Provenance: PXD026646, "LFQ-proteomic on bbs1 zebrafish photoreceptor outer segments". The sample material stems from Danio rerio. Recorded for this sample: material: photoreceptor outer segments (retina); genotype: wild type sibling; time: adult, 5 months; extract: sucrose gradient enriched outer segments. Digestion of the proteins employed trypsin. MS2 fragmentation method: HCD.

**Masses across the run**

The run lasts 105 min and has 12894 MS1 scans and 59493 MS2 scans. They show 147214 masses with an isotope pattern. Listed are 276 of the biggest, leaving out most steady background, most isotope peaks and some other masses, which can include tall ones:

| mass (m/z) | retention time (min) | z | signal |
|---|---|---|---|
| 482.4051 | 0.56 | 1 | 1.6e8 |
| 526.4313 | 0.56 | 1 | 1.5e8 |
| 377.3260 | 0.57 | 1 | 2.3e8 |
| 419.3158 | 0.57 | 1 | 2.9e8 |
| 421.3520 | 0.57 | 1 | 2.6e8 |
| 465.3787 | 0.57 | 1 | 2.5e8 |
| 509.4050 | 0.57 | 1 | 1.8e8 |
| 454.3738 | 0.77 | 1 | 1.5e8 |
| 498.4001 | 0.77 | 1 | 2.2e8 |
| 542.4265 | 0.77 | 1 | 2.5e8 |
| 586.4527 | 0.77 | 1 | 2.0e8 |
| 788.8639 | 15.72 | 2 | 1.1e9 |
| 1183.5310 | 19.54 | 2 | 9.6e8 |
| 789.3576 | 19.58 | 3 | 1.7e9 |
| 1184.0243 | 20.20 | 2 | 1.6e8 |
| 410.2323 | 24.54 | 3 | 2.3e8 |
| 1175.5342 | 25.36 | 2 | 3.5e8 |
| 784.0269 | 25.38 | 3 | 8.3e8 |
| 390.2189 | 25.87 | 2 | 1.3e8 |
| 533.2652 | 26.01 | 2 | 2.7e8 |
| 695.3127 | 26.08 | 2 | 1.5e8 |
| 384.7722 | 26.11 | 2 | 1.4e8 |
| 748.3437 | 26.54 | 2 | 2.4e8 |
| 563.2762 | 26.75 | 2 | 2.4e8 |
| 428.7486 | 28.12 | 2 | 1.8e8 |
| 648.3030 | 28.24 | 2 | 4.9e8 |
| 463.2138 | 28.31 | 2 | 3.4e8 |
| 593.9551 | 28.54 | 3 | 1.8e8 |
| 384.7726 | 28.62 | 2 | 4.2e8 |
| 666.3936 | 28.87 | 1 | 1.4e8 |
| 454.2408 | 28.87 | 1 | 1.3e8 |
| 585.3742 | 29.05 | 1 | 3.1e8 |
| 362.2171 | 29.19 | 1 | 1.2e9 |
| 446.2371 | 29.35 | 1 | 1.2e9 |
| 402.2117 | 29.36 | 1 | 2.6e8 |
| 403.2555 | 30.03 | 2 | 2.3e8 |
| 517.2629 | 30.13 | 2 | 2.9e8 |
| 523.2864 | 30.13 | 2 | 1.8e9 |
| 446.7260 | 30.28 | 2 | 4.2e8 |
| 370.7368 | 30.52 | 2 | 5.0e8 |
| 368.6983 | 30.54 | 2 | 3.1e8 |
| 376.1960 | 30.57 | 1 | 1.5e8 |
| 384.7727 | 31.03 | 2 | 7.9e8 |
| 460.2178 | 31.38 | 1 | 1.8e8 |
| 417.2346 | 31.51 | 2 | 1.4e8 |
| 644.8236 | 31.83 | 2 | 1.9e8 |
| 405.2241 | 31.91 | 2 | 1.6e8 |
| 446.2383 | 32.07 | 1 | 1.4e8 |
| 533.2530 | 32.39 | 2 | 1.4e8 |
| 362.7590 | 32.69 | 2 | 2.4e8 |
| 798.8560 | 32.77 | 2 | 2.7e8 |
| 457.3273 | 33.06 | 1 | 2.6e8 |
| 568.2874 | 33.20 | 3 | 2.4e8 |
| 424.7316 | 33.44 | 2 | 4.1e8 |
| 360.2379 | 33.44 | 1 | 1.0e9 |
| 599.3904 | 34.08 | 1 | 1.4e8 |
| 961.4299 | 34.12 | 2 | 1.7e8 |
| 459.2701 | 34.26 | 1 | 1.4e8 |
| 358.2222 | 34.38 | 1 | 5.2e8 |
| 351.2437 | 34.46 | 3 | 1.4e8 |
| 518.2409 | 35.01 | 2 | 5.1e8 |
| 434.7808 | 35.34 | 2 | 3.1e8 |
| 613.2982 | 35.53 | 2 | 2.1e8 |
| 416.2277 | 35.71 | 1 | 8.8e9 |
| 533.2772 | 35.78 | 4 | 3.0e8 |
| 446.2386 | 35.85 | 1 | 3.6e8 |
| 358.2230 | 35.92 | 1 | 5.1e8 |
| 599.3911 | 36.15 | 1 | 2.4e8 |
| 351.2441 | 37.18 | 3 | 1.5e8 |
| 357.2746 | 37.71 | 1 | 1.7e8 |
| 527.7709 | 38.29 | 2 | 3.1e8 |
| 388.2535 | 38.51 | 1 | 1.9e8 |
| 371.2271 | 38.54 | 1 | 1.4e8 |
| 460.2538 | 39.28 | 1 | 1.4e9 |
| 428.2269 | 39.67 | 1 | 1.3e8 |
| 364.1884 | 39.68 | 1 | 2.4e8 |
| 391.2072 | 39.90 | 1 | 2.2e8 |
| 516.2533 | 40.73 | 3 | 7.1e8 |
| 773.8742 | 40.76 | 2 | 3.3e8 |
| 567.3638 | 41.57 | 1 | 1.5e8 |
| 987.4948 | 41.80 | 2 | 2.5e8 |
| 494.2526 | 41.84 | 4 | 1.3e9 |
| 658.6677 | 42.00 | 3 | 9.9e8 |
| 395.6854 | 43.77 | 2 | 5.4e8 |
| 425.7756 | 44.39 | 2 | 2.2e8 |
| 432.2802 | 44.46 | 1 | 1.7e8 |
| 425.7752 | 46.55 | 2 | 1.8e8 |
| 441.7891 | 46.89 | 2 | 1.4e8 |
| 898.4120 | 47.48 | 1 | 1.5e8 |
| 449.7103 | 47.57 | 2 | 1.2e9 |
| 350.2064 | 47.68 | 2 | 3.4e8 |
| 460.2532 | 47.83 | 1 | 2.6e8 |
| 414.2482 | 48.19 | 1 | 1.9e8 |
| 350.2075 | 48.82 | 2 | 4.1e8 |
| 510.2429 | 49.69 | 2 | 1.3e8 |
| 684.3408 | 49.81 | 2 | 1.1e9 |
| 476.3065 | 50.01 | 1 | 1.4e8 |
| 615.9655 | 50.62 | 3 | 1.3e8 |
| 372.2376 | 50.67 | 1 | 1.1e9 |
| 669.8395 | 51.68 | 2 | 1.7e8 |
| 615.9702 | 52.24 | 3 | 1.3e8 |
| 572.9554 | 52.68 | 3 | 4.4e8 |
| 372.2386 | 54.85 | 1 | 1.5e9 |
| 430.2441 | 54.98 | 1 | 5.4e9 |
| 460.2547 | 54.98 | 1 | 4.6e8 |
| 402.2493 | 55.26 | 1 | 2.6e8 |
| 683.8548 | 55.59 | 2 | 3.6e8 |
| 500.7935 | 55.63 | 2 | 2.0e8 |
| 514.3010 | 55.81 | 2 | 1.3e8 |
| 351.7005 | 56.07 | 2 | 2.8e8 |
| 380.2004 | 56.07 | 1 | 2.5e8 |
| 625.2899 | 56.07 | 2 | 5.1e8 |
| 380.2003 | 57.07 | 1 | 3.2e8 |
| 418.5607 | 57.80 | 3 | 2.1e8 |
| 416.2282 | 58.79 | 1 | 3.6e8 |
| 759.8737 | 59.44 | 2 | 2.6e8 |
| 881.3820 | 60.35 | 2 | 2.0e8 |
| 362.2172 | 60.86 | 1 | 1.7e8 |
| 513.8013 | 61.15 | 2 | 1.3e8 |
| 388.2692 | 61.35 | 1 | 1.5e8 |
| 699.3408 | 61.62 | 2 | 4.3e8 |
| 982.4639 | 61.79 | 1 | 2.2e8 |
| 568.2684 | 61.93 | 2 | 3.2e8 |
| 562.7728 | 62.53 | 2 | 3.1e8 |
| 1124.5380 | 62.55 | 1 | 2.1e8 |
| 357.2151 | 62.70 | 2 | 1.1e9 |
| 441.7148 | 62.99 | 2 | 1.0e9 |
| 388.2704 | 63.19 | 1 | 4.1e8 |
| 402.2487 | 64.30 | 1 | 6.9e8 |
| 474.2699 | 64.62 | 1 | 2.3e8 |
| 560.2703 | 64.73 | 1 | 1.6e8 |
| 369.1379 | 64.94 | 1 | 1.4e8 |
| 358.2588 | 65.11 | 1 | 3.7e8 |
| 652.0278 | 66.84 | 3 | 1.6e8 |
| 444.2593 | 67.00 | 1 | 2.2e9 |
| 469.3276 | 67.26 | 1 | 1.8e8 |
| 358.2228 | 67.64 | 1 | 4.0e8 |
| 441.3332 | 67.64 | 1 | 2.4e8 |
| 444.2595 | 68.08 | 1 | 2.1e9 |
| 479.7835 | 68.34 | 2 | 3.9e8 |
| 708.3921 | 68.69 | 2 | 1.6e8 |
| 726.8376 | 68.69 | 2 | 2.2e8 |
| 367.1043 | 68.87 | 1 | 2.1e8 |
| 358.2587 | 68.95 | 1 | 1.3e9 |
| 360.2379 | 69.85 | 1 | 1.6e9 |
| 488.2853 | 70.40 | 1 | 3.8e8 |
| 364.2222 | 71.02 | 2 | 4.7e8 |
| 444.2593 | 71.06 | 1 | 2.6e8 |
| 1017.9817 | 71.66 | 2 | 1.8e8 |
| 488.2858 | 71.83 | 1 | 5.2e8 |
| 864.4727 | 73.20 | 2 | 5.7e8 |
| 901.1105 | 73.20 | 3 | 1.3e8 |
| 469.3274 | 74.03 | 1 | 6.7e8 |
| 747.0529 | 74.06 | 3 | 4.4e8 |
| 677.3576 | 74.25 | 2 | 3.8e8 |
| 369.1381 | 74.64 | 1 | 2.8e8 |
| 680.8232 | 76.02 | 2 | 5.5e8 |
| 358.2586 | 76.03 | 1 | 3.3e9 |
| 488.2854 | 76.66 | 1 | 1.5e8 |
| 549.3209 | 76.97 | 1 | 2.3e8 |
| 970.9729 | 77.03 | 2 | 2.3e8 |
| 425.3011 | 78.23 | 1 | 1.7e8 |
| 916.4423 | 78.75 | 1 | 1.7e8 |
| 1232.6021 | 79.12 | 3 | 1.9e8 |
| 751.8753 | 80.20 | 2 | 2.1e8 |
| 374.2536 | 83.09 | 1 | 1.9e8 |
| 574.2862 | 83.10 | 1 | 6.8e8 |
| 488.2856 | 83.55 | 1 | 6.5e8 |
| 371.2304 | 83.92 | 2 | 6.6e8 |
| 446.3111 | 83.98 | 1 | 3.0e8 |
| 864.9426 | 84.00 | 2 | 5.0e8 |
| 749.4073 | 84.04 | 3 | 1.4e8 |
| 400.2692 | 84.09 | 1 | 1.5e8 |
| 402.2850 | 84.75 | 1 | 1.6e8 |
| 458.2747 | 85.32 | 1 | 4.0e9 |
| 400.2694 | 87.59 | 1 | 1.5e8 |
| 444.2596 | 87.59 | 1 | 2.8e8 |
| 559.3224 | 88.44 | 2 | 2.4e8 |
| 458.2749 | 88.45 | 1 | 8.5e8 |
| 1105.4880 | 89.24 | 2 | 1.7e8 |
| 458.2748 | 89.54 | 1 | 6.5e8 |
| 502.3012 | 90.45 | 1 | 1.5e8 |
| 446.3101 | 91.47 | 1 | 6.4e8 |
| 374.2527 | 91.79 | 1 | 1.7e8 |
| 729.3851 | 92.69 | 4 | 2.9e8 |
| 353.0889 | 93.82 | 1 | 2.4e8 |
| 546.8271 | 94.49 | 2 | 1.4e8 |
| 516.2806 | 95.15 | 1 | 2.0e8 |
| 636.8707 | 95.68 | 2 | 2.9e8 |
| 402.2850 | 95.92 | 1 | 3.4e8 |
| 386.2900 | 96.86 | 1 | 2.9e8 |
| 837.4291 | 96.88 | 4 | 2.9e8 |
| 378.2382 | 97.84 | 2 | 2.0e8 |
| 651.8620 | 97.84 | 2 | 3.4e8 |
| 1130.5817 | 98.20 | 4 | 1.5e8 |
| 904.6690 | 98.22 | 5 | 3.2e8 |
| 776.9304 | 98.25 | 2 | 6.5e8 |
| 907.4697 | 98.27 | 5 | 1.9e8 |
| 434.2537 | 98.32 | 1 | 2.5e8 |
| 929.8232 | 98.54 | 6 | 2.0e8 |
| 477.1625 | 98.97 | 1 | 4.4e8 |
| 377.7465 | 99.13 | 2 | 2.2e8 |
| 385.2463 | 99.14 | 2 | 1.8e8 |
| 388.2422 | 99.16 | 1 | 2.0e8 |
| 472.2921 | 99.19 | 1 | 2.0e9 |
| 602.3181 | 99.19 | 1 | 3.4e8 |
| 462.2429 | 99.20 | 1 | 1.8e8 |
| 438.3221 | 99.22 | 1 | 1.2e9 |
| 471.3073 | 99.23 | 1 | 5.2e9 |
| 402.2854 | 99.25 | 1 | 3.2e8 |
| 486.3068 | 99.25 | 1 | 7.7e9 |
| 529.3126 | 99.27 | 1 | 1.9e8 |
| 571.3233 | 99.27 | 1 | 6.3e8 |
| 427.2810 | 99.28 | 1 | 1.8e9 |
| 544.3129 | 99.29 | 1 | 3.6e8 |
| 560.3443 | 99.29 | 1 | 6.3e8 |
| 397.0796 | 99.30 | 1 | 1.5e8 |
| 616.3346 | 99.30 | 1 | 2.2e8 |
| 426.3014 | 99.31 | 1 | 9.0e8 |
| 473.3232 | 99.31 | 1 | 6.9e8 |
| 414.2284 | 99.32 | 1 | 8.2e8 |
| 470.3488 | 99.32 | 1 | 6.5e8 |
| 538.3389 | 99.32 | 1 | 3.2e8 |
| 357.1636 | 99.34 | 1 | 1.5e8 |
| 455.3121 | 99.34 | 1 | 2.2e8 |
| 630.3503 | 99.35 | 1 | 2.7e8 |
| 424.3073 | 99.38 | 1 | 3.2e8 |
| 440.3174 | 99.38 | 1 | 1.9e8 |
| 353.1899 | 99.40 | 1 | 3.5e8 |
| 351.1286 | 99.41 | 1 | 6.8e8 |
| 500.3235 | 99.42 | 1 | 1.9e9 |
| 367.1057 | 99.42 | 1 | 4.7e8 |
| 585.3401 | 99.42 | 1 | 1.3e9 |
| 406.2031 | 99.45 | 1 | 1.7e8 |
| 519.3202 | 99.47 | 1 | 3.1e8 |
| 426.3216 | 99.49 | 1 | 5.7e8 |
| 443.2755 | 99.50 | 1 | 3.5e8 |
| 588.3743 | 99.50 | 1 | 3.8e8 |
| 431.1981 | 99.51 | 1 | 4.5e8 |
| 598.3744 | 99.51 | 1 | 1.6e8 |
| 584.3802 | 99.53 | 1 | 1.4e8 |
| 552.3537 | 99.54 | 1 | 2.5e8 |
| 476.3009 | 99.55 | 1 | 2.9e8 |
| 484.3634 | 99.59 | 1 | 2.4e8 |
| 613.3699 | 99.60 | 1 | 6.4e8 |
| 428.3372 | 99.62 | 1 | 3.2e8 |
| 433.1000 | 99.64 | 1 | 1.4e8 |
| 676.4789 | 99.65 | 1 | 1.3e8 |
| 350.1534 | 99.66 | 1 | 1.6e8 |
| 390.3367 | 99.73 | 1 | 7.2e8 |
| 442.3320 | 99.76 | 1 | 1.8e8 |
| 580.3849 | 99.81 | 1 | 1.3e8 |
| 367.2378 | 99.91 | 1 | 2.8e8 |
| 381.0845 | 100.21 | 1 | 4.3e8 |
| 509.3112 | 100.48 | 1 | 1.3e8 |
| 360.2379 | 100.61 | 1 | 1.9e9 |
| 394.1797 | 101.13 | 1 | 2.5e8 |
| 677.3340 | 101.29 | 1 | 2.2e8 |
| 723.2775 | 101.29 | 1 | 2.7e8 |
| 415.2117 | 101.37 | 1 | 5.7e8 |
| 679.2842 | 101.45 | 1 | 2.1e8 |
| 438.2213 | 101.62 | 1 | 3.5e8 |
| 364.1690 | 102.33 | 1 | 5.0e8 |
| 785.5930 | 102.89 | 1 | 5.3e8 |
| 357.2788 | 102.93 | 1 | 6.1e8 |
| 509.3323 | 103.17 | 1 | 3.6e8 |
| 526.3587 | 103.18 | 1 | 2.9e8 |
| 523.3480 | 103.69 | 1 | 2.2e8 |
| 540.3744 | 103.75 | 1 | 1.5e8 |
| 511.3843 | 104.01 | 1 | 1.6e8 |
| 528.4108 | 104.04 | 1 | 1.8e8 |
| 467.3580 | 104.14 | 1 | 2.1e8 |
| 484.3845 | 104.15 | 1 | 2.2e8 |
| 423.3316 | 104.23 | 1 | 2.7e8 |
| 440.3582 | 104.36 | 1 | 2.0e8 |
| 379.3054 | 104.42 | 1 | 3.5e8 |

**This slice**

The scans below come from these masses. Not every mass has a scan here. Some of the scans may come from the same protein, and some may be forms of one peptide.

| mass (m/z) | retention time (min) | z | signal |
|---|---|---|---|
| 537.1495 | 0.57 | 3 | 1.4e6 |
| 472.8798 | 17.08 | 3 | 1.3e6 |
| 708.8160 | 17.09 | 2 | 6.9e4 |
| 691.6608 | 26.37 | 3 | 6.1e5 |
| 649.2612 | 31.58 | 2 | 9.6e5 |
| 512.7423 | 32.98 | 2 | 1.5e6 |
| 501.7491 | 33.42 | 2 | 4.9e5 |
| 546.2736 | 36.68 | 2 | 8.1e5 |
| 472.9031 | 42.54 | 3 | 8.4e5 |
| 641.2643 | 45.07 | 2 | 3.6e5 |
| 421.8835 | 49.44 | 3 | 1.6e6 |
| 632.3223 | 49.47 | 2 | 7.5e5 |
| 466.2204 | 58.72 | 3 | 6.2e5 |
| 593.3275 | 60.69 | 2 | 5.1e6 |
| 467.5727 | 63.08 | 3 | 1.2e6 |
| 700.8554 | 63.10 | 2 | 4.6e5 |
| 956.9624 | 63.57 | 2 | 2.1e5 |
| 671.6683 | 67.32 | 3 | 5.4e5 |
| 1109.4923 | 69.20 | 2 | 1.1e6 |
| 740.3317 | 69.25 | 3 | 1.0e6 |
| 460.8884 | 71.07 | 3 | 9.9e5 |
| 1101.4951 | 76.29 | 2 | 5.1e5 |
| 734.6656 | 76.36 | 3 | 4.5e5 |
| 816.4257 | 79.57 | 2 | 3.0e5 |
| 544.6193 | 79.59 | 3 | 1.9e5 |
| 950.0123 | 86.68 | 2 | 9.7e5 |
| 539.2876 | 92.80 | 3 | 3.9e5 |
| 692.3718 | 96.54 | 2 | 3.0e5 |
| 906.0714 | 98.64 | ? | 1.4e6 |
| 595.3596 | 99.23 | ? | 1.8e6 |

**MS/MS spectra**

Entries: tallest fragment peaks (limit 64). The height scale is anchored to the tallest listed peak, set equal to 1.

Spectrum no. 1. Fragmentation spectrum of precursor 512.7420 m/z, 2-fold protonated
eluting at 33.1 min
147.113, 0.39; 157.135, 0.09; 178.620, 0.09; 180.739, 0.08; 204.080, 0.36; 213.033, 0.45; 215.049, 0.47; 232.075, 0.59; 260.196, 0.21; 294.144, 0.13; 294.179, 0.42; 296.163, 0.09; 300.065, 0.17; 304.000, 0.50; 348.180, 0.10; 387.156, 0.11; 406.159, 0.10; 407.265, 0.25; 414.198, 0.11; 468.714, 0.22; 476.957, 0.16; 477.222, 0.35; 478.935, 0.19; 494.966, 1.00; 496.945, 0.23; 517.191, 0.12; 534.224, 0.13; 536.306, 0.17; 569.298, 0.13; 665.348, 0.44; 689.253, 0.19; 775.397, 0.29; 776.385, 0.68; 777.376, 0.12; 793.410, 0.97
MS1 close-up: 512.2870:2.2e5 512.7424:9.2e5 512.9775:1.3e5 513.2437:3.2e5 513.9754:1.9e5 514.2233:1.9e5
Candidate: AC(+57.02)QEEFIK (prob. 99%)
Fragment assignments: {"y1+": 147.113, "y2+": 260.196, "y3+": 407.265, "y4+": 536.306, "y5+": 665.348, "y6+": 793.410, "y7++": 477.222, "b2+": 232.075, "y6-H2O+": 775.397, "y6-NH3+": 776.385, "y7-NH3++": 468.714, "a2+": 204.080, "int EEF": 406.159}

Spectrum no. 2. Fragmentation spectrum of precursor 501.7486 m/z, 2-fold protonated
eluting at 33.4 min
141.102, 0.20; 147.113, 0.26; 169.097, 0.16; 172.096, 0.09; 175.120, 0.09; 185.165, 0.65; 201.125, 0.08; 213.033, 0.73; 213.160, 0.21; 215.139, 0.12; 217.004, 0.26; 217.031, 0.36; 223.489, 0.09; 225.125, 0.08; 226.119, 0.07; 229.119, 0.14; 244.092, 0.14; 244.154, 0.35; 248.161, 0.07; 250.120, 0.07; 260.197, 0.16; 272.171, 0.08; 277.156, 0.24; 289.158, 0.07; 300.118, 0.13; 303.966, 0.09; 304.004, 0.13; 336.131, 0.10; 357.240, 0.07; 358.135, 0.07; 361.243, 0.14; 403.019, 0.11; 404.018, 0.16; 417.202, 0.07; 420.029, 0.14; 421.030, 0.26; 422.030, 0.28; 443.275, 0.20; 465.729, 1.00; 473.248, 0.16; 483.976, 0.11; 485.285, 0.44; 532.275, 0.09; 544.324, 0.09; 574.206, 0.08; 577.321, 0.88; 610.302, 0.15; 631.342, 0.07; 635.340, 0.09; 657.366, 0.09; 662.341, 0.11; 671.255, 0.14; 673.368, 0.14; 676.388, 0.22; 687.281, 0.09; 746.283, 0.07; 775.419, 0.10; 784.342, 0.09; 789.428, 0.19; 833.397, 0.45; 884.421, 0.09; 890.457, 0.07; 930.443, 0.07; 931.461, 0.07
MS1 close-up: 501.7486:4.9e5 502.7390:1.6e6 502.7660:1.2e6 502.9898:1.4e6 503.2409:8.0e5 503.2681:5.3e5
Candidate: APC(+57.02)EFHLK at M+1 (prob. 99%)
Fragment assignments: {"y1+": 147.113, "y2+": 260.197, "y4+": 544.324, "y5+": 673.368, "y6+": 833.397, "y6++": 417.202, "y7+": 930.443, "y7++": 465.729, "b2+": 169.097, "a2+": 141.102, "int C(+57.02)EFH": 574.206, "int PC(+57.02)EFHL": 784.342}

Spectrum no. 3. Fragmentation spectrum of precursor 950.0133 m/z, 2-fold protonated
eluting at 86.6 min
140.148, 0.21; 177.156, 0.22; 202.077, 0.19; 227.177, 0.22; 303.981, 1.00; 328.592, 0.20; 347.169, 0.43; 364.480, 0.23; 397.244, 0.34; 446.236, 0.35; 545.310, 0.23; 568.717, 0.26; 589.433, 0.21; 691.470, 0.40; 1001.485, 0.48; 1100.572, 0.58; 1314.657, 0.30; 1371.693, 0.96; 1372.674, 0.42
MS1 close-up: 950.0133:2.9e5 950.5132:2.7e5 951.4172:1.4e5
Candidate: LITSIGDVVNNDIVVGDR (prob. 90%)
Fragment assignments: {"y3+": 347.169, "y4+": 446.236, "y5+": 545.310, "y10+": 1100.572, "y12+": 1314.657, "y13+": 1371.693, "b2+": 227.177, "b4-H2O+": 397.244}

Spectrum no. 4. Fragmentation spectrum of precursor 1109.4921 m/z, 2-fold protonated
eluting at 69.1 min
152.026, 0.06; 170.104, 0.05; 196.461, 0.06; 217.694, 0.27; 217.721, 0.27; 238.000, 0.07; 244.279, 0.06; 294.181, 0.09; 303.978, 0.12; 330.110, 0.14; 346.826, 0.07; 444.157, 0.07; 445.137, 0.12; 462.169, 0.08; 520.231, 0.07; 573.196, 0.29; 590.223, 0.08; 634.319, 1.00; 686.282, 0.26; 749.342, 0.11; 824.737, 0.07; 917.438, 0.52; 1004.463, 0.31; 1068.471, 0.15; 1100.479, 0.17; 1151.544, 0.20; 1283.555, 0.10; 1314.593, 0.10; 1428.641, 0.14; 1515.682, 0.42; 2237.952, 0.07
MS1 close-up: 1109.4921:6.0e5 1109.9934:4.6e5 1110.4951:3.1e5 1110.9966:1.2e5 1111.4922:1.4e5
Candidate: QAM(+15.99)DQISGGYFSPADPDQFK (prob. 99%)
Fragment assignments: {"y2+": 294.181, "y5+": 634.319, "y6+": 749.342, "y8+": 917.438, "y9+": 1004.463, "y10+": 1151.544, "y11+": 1314.593, "y13+": 1428.641, "y14+": 1515.682, "b4+": 462.169, "b5+": 590.223, "y4-NH3+": 520.231, "b3-NH3+": 330.110, "b4-H2O+": 444.157, "b4-NH3+": 445.137, "b5-NH3+": 573.196, "b6-NH3+": 686.282, "b12-H2O+": 1283.555, "p-H2O++": 1100.479}

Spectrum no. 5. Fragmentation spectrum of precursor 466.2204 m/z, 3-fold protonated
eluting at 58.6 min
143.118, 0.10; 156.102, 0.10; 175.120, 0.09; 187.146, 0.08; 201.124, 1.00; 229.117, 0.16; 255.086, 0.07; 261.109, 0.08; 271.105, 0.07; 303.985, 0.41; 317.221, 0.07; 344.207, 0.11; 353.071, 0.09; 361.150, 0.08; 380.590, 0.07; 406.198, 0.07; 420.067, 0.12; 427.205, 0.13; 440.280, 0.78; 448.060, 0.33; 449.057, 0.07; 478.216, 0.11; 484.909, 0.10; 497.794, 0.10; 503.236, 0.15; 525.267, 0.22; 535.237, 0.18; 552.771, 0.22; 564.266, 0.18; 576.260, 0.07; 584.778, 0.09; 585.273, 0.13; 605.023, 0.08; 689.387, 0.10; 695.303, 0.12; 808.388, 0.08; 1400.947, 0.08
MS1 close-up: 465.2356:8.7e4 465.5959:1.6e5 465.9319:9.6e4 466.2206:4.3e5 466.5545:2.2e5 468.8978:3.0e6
Candidate: DIVNM(+15.99)LMHHDR (prob. 99%)
Fragment assignments: {"y1+": 175.120, "y3+": 427.205, "y4+": 564.266, "y5+": 695.303, "y6+": 808.388, "y7++": 478.216, "y8++": 535.237, "b2+": 229.117, "y8-CH4SO++": 503.236, "y9-NH3++": 576.260, "b5-CH4SO+": 525.267, "a2+": 201.124}

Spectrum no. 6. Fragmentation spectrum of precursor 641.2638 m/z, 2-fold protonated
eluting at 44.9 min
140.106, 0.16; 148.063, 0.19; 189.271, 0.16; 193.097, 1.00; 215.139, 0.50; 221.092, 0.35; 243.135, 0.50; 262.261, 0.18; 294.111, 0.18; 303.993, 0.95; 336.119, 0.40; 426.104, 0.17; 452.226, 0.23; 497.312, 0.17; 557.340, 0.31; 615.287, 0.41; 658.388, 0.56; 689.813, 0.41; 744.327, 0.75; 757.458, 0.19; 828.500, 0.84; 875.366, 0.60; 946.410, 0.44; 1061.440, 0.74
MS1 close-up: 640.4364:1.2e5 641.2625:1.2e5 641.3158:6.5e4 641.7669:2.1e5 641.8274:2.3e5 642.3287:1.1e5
Candidate: GYDAMEYYNR (prob. 99%)
Fragment assignments: {"y3+": 452.226, "y4+": 615.287, "y5+": 744.327, "y6+": 875.366, "y7+": 946.410, "y8+": 1061.440, "b2+": 221.092, "b3+": 336.119, "a2+": 193.097}

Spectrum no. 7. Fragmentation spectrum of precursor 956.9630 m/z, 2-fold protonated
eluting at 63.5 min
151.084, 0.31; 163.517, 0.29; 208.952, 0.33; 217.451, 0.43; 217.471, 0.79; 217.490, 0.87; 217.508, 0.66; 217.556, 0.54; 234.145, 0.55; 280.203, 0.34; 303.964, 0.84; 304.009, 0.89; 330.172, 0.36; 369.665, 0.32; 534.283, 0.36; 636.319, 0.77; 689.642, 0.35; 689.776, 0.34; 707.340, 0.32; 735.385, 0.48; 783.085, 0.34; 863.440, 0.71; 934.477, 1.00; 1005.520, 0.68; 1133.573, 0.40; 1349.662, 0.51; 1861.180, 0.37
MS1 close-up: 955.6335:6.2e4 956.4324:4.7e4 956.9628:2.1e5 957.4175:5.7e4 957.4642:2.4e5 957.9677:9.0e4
Candidate: LSESFTDQAAQVTSDVSK (prob. 99%)
Fragment assignments: {"y2+": 234.145, "y6+": 636.319, "y7+": 735.385, "y8+": 863.440, "y9+": 934.477, "y10+": 1005.520, "y11+": 1133.573, "y13+": 1349.662, "b3+": 330.172}

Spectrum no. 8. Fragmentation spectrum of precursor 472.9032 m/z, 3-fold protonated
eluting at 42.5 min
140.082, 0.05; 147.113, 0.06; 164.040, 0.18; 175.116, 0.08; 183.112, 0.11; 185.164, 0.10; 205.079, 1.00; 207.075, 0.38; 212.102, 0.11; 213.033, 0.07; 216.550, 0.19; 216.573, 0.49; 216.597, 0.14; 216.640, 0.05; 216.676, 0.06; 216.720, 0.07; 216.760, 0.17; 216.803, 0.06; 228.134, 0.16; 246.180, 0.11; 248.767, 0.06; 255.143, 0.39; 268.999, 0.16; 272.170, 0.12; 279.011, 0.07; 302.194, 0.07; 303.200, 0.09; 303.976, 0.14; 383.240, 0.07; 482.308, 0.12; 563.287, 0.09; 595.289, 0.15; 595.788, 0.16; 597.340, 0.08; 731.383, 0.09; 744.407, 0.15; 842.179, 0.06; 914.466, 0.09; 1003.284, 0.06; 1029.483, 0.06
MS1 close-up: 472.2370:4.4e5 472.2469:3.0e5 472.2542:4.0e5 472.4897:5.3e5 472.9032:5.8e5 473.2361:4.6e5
Candidate: INPNSM(+15.99)FDVHVK (prob. 99%)
Fragment assignments: {"y1+": 147.113, "y2+": 246.180, "y3+": 383.240, "y4+": 482.308, "y5+": 597.340, "y6+": 744.407, "y10++": 595.289, "b2+": 228.134, "y10-CH4SO++": 563.287, "y10++ isotope": 595.788}

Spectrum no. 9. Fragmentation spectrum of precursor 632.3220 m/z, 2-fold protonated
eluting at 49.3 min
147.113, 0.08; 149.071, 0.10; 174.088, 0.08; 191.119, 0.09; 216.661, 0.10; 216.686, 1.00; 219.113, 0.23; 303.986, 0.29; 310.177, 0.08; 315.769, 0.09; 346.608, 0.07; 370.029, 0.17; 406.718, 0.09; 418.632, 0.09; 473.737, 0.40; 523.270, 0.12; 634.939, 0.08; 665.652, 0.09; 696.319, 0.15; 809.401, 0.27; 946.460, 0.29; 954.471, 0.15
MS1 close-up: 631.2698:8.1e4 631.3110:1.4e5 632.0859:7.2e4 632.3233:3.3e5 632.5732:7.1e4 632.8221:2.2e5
Candidate: FAVHLEEQYK (prob. 99%)
Fragment assignments: {"y1+": 147.113, "y2+": 310.177, "y5+": 696.319, "y6+": 809.401, "y7+": 946.460, "y7++": 473.737, "y8++": 523.270, "b2+": 219.113, "b8+": 954.471, "a2+": 191.119}

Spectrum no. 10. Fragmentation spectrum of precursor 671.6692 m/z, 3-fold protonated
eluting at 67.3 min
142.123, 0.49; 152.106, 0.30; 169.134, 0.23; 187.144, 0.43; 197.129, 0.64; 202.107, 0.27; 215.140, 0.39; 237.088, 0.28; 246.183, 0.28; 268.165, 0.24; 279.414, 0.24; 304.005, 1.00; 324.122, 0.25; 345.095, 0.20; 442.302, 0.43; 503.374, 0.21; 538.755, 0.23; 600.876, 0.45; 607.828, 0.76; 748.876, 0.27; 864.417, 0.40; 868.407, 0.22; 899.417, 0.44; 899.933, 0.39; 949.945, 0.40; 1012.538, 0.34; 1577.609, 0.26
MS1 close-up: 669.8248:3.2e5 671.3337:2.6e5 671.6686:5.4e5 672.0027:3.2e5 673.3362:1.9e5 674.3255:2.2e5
Candidate: LTATEAM(+15.99)EHPYFYPVVK at M+1 (prob. 90%)
Fragment assignments: {"y2+": 246.183, "y4+": 442.302, "y8+": 1012.538, "y12++": 748.876, "y15++": 899.417, "y16++": 949.945, "b2+": 215.140, "b2-H2O+": 197.129, "b3-H2O+": 268.165, "a2+": 187.144}

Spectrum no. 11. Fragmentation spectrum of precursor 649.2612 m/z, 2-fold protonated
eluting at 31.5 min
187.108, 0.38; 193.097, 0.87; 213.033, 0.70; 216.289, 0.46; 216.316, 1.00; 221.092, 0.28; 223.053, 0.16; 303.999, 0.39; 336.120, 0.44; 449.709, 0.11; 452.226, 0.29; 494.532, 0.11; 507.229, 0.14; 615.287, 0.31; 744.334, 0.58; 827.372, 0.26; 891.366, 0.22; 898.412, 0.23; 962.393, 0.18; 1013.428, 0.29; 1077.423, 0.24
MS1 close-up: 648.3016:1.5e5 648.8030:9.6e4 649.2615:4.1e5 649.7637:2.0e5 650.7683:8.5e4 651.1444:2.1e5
Compared with scan 6, this peptide measures about 15.99 Da heavier. Shared peaks include that scan's b2+, b3+, y3+, y4+ and y5+. Moved by the same mass: that scan's y6+ to 891.366, y7+ to 962.393, y8+ to 1077.423.
Candidate: GYDAM(+15.99)EYYNR (prob. 99%)
Fragment assignments: {"y3+": 452.226, "y4+": 615.287, "y5+": 744.334, "y6+": 891.366, "y7+": 962.393, "y8+": 1077.423, "b2+": 221.092, "b3+": 336.120, "y6-CH4SO+": 827.372, "y7-CH4SO+": 898.412, "y8-CH4SO+": 1013.428, "a2+": 193.097}

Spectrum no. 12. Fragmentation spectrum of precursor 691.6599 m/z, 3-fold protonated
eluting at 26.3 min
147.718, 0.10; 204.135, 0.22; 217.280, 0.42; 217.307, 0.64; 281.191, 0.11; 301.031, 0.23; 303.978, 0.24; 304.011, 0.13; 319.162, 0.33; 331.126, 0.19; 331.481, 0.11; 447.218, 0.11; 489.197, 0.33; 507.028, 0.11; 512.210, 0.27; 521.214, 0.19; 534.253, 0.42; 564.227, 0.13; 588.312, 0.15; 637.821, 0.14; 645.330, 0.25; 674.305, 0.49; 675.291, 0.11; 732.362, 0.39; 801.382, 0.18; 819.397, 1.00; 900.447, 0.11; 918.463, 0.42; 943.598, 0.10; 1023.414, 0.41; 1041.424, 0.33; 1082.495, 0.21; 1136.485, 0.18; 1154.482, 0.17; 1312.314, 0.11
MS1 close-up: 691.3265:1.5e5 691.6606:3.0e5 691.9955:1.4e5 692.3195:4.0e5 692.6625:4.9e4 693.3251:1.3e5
Candidate: EQSHTNADGTIVSSGTNTPR at M+1 (prob. 90%)
Fragment assignments: {"y5+": 588.312, "y6+": 645.330, "y7+": 732.362, "y8+": 819.397, "y9+": 918.463, "b10+": 1041.424, "b10++": 521.214, "y8-H2O+": 801.382, "y9-H2O+": 900.447, "b10-H2O+": 1023.414, "b10-H2O++": 512.210, "b11-H2O+": 1136.485}

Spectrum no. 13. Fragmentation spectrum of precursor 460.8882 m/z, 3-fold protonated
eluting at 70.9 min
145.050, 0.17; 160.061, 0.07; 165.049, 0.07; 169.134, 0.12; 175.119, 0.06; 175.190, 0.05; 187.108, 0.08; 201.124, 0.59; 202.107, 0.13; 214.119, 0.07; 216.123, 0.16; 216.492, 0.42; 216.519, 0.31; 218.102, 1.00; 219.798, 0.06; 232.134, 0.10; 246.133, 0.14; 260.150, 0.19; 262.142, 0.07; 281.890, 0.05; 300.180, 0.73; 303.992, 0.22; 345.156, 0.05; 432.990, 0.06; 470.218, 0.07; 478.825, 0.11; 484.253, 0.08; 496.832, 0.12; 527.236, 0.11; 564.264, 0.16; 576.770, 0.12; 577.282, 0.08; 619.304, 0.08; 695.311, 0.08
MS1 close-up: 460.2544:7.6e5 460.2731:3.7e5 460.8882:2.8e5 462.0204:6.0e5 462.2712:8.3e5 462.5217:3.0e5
Compared with scan 5, the neutral mass is about 16.00 Da lighter. The peaks in common include scan 5's y1+, y4+ and y5+. Shifted by that mass, divided by the ion's charge: that scan's y7++ to 470.218, y8++ to 527.236.
Candidate: DIVNMLMHHDR (prob. 99%)
Fragment assignments: {"y1+": 175.119, "y4+": 564.264, "y5+": 695.311, "y7++": 470.218, "y8++": 527.236, "y9++": 576.770, "a2+": 201.124}

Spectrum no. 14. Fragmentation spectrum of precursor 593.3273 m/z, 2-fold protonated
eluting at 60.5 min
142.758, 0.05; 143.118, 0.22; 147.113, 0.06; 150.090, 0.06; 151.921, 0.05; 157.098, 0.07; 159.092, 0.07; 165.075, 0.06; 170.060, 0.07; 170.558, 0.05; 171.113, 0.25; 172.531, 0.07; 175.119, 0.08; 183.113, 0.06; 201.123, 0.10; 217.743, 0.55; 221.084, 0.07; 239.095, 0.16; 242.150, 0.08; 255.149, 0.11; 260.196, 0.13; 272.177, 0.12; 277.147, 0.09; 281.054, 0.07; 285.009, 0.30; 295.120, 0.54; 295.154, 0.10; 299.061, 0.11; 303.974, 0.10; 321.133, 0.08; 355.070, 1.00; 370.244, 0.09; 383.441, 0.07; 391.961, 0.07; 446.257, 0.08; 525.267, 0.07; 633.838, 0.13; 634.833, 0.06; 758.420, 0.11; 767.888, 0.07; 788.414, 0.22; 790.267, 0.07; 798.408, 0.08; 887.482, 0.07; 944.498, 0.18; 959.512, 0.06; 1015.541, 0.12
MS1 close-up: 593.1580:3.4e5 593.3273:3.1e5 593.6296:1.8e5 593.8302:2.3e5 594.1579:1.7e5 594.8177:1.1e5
Candidate: GLAGVENVADLK (prob. 99%)
Fragment assignments: {"y1+": 147.113, "y2+": 260.196, "y4+": 446.257, "y7+": 788.414, "y8+": 887.482, "y9+": 944.498, "y10+": 1015.541, "b2+": 171.113, "b3+": 242.150, "a2+": 143.118}

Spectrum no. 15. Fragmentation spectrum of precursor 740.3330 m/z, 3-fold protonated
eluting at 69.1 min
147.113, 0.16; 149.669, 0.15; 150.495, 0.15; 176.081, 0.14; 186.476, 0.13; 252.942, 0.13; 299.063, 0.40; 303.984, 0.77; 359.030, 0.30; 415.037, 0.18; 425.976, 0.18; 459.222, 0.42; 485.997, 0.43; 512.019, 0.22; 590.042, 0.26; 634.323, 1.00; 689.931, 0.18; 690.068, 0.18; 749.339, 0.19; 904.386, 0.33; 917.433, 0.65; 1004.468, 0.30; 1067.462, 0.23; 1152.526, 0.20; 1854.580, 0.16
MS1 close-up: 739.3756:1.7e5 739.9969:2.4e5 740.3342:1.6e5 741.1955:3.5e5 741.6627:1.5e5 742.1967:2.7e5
Candidate: QAM(+15.99)DQISGGYFSPADPDQFK at M+1 (prob. 90%)
Fragment assignments: {"y1+": 147.113, "y5+": 634.323, "y6+": 749.339, "y8+": 917.433, "y8++": 459.222, "y9+": 1004.468, "b9+": 904.386, "b10+": 1067.462}

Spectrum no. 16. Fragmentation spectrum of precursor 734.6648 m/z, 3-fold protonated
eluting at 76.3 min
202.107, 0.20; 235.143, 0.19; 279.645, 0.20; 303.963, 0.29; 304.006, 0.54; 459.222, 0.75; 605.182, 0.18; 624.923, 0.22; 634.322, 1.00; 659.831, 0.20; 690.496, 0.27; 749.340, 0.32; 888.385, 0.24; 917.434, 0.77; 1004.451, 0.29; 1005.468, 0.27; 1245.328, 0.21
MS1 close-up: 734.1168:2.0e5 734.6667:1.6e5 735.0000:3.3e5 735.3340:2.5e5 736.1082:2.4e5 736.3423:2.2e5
Against scan 4, the neutral mass is about 16.00 Da lighter. Recurring here: that scan's y5+, y6+, y8+ and y9+.
Candidate: QAMDQISGGYFSPADPDQFK (prob. 90%)
Fragment assignments: {"y5+": 634.322, "y6+": 749.340, "y8+": 917.434, "y8++": 459.222, "y9+": 1004.451, "b9+": 888.385}

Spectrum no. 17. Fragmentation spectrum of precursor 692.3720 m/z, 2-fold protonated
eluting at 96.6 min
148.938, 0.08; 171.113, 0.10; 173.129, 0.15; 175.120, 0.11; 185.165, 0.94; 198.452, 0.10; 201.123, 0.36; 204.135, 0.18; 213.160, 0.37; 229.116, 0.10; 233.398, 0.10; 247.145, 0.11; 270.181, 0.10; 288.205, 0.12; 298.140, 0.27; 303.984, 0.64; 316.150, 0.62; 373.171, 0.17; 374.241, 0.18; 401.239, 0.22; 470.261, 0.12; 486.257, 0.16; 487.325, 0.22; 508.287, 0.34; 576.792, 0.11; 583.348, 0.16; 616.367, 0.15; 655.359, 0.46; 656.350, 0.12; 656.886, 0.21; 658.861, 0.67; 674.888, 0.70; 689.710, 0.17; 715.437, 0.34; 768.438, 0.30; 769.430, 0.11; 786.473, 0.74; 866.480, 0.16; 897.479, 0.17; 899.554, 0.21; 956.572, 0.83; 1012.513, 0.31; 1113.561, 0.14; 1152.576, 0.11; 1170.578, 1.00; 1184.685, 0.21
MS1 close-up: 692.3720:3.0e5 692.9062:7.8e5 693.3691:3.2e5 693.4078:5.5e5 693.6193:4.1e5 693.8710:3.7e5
Candidate: VLGTDELFGYLR at M+1 (prob. 99%)
Fragment assignments: {"y1+": 175.120, "y2+": 288.205, "y4+": 508.287, "y5+": 655.359, "y6+": 768.438, "y7+": 897.479, "y8+": 1012.513, "y9+": 1113.561, "y10+": 1170.578, "b2+": 213.160, "b3+": 270.181, "b5+": 486.257, "y10-H2O+": 1152.576, "y10-H2O++": 576.792, "a2+": 185.165}

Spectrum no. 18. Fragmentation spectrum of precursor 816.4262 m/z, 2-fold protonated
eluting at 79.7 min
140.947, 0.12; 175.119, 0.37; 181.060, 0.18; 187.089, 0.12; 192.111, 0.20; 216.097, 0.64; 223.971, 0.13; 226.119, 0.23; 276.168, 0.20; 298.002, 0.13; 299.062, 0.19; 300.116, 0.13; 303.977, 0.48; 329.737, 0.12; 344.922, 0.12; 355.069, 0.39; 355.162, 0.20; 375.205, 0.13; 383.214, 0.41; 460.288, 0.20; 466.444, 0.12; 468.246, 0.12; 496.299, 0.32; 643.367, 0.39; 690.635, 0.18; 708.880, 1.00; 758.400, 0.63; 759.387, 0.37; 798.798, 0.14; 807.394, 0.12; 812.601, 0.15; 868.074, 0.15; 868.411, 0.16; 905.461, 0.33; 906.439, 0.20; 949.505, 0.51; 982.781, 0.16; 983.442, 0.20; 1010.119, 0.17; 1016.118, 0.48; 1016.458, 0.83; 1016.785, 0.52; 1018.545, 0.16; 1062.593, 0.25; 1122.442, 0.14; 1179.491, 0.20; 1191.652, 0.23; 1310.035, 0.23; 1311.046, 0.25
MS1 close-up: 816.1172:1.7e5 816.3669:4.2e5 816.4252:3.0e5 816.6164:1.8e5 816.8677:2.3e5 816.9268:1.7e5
Candidate: NTPQEIAM(+15.99)ATVTALR (prob. 90%)
Fragment assignments: {"y1+": 175.119, "y4+": 460.288, "y9+": 949.505, "y10+": 1062.593, "y11+": 1191.652, "y13++": 708.880, "b2+": 216.097, "int PQE": 355.162, "int PQEI": 468.246}

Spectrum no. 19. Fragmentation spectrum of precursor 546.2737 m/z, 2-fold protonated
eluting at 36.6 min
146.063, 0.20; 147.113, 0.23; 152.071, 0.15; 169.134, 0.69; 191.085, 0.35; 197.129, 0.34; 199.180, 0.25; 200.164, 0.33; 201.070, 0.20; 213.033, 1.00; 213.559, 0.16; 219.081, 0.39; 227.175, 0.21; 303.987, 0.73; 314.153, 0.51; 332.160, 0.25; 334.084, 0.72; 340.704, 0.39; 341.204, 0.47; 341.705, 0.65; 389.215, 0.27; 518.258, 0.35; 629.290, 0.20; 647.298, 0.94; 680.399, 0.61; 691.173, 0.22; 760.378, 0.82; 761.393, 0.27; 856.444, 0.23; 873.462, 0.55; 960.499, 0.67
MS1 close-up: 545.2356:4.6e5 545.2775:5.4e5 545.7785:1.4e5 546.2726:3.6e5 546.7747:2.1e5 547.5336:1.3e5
Candidate: MSLIEEGGQK (prob. 99%)
Fragment assignments: {"y1+": 147.113, "y4+": 389.215, "y5+": 518.258, "y6+": 647.298, "y7+": 760.378, "y8+": 873.462, "y9+": 960.499, "b2+": 219.081, "b3+": 332.160, "y6-H2O+": 629.290, "y8-NH3+": 856.444, "b2-H2O+": 201.070, "b3-H2O+": 314.153, "a2+": 191.085, "int LI-CO": 199.180, "int LI": 227.175}

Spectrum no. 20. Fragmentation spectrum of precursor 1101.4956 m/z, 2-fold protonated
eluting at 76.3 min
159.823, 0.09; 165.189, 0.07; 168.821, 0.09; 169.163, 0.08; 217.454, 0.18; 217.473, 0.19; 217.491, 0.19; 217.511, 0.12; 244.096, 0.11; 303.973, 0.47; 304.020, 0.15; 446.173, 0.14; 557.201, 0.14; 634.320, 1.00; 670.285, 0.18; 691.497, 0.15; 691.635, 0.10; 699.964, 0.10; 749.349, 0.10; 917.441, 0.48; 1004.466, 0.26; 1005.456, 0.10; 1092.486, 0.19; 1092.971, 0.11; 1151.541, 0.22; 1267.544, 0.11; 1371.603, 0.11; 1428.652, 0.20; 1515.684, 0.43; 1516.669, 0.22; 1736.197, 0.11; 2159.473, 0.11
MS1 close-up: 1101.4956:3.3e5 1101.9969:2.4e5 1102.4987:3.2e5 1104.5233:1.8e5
Same neutral mass as scan 16, at another charge and at about the same time. The peaks in common include scan 16's y5+, y6+, y8+ and y9+.
Candidate: QAMDQISGGYFSPADPDQFK (prob. 90%)
Fragment assignments: {"y5+": 634.320, "y6+": 749.349, "y8+": 917.441, "y9+": 1004.466, "y10+": 1151.541, "y13+": 1428.652, "y14+": 1515.684, "b4+": 446.173, "b5-NH3+": 557.201, "b6-NH3+": 670.285, "b12-H2O+": 1267.544, "p-H2O++": 1092.486, "p-NH3++": 1092.971}

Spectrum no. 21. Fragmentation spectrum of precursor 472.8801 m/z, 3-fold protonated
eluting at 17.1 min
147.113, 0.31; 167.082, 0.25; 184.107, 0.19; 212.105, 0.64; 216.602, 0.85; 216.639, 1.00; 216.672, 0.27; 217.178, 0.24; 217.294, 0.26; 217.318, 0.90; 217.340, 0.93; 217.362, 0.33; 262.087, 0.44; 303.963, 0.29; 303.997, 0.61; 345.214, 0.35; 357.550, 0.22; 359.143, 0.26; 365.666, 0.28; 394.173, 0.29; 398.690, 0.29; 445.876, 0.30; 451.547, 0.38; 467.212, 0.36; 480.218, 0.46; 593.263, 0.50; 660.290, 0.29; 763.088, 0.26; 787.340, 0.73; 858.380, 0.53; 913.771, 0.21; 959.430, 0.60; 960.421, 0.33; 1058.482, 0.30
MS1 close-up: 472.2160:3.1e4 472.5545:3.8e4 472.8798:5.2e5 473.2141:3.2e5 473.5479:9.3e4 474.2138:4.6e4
Candidate: PNM(+15.99)VTAGHAC(+57.02)SQK (prob. 90%)
Fragment assignments: {"y1+": 147.113, "y5+": 593.263, "y6++": 365.666, "y7+": 787.340, "y7++": 394.173, "y8+": 858.380, "y9+": 959.430, "y9++": 480.218, "y10+": 1058.482, "y12++": 660.290, "b2+": 212.105, "b3+": 359.143, "a2+": 184.107, "p-CH4SO+++": 451.547, "p-NH3+++": 467.212}

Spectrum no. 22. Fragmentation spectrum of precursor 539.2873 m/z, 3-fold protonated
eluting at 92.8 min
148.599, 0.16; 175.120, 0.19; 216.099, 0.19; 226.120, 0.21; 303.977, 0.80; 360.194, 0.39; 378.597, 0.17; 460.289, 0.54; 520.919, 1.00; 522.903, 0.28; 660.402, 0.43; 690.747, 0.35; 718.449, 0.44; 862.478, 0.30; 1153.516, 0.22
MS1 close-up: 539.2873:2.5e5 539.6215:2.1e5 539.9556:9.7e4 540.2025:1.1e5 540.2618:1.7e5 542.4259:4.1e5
Relative to scan 18, the neutral mass is about 16.00 Da lighter. Shared peaks include that scan's b2+, y1+ and y4+.
Candidate: NTPQEIAMATVTALR (prob. 90%)
Fragment assignments: {"y1+": 175.120, "y4+": 460.289, "y6+": 660.402, "y8+": 862.478, "b2+": 216.099}

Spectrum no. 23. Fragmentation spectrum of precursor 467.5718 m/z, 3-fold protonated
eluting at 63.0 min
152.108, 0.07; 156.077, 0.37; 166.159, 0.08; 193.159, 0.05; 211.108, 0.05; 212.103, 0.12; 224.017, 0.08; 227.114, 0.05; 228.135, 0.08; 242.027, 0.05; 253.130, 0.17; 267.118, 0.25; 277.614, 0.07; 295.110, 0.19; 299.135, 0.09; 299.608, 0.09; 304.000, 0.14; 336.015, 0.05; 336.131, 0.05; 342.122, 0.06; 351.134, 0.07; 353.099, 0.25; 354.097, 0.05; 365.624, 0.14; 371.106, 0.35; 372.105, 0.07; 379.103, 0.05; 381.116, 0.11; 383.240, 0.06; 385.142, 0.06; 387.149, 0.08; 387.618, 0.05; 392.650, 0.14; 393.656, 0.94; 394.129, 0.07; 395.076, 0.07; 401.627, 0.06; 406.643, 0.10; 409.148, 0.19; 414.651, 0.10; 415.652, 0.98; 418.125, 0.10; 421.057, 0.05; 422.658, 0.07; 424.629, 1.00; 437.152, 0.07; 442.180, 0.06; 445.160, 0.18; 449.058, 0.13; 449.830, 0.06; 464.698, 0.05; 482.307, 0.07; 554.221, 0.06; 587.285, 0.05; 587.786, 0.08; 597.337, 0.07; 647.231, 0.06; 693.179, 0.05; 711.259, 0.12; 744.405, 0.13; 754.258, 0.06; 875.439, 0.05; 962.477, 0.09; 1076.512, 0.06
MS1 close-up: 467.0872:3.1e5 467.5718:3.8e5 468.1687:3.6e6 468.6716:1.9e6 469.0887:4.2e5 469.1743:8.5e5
Against scan 8, the neutral mass is about 15.99 Da lighter. The peaks in common include scan 8's b2+, y3+, y4+, y5+ and y6+. Shifted by that mass, divided by the ion's charge: scan 8's y10++ to 587.285.
Candidate: INPNSMFDVHVK (prob. 90%)
Fragment assignments: {"y3+": 383.240, "y4+": 482.307, "y5+": 597.337, "y6+": 744.405, "y7+": 875.439, "y8+": 962.477, "y9+": 1076.512, "y10++": 587.285, "b2+": 228.135, "b2-NH3+": 211.108, "y10++ isotope": 587.786}

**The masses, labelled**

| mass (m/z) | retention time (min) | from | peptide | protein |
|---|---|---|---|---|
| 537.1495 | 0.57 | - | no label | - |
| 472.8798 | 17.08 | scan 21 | PNM(+15.99)VTAGHAC(+57.02)SQK | aldoaa |
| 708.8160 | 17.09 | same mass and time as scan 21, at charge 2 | PNM(+15.99)VTAGHAC(+57.02)SQK | aldoaa |
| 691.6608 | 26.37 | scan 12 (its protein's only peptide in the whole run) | EQSHTNADGTIVSSGTNTPR at M+1 | csnk2a2b (rests on one peptide) |
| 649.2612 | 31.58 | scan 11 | GYDAM(+15.99)EYYNR | pygmb |
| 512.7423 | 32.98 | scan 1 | AC(+57.02)QEEFIK | aldoaa |
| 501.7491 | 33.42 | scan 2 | APC(+57.02)EFHLK at M+1 | pygmb |
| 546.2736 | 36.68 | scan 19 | MSLIEEGGQK | pygmb |
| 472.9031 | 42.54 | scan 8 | INPNSM(+15.99)FDVHVK | pygmb |
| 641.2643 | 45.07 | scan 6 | GYDAMEYYNR | pygmb |
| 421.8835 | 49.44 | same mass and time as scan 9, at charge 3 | FAVHLEEQYK | pygmb |
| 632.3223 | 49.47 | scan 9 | FAVHLEEQYK | pygmb |
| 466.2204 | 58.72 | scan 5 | DIVNM(+15.99)LMHHDR | pygmb |
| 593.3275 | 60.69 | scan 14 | GLAGVENVADLK | pygmb |
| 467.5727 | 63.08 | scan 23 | INPNSMFDVHVK | pygmb |
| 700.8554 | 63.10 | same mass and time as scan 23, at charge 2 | INPNSMFDVHVK | pygmb |
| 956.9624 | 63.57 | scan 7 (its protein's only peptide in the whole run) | LSESFTDQAAQVTSDVSK | qdpra (rests on one peptide) |
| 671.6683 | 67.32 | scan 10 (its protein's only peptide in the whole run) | LTATEAM(+15.99)EHPYFYPVVK at M+1 | csnk2a2b (rests on one peptide) |
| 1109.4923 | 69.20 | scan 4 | QAM(+15.99)DQISGGYFSPADPDQFK | pygmb |
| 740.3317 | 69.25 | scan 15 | QAM(+15.99)DQISGGYFSPADPDQFK at M+1 | pygmb |
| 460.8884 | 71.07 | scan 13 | DIVNMLMHHDR | pygmb |
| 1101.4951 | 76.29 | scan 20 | QAMDQISGGYFSPADPDQFK | pygmb |
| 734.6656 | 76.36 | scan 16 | QAMDQISGGYFSPADPDQFK | pygmb |
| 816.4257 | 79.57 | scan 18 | NTPQEIAM(+15.99)ATVTALR | aldoaa |
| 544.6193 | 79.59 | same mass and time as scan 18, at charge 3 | NTPQEIAM(+15.99)ATVTALR | aldoaa |
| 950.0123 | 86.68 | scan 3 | LITSIGDVVNNDIVVGDR | pygmb |
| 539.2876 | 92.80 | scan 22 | NTPQEIAMATVTALR | aldoaa |
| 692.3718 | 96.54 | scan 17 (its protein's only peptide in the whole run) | VLGTDELFGYLR at M+1 | csnk2a2b (rests on one peptide) |
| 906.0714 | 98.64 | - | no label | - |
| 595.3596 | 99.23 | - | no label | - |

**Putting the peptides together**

- Scans 1, 18, 21 and 22: 3 peptides of Fructose-bisphosphate aldolase (aldoaa, Q803Q7). These scans cover residues 231-258 and 323-330 of its 364 residues.
- Scans 2, 3, 4, 5, 6, 8, 9, 11, 13, 14, 15, 16, 19, 20 and 23: 9 peptides of Phosphorylase, glycogen, muscle b isoform X1 (pygmb, A0AC58FYK6). These scans cover residues 18-29, 249-256, 429-438, 546-555, 558-569, 623-640, 726-735 and 741-771 of its 842 residues.
- Scans 10, 12 and 17: 3 peptides of non-specific serine/threonine protein kinase (csnk2a2b, E7FCZ6). These scans cover residues 249-260 and 314-350 of its 350 residues.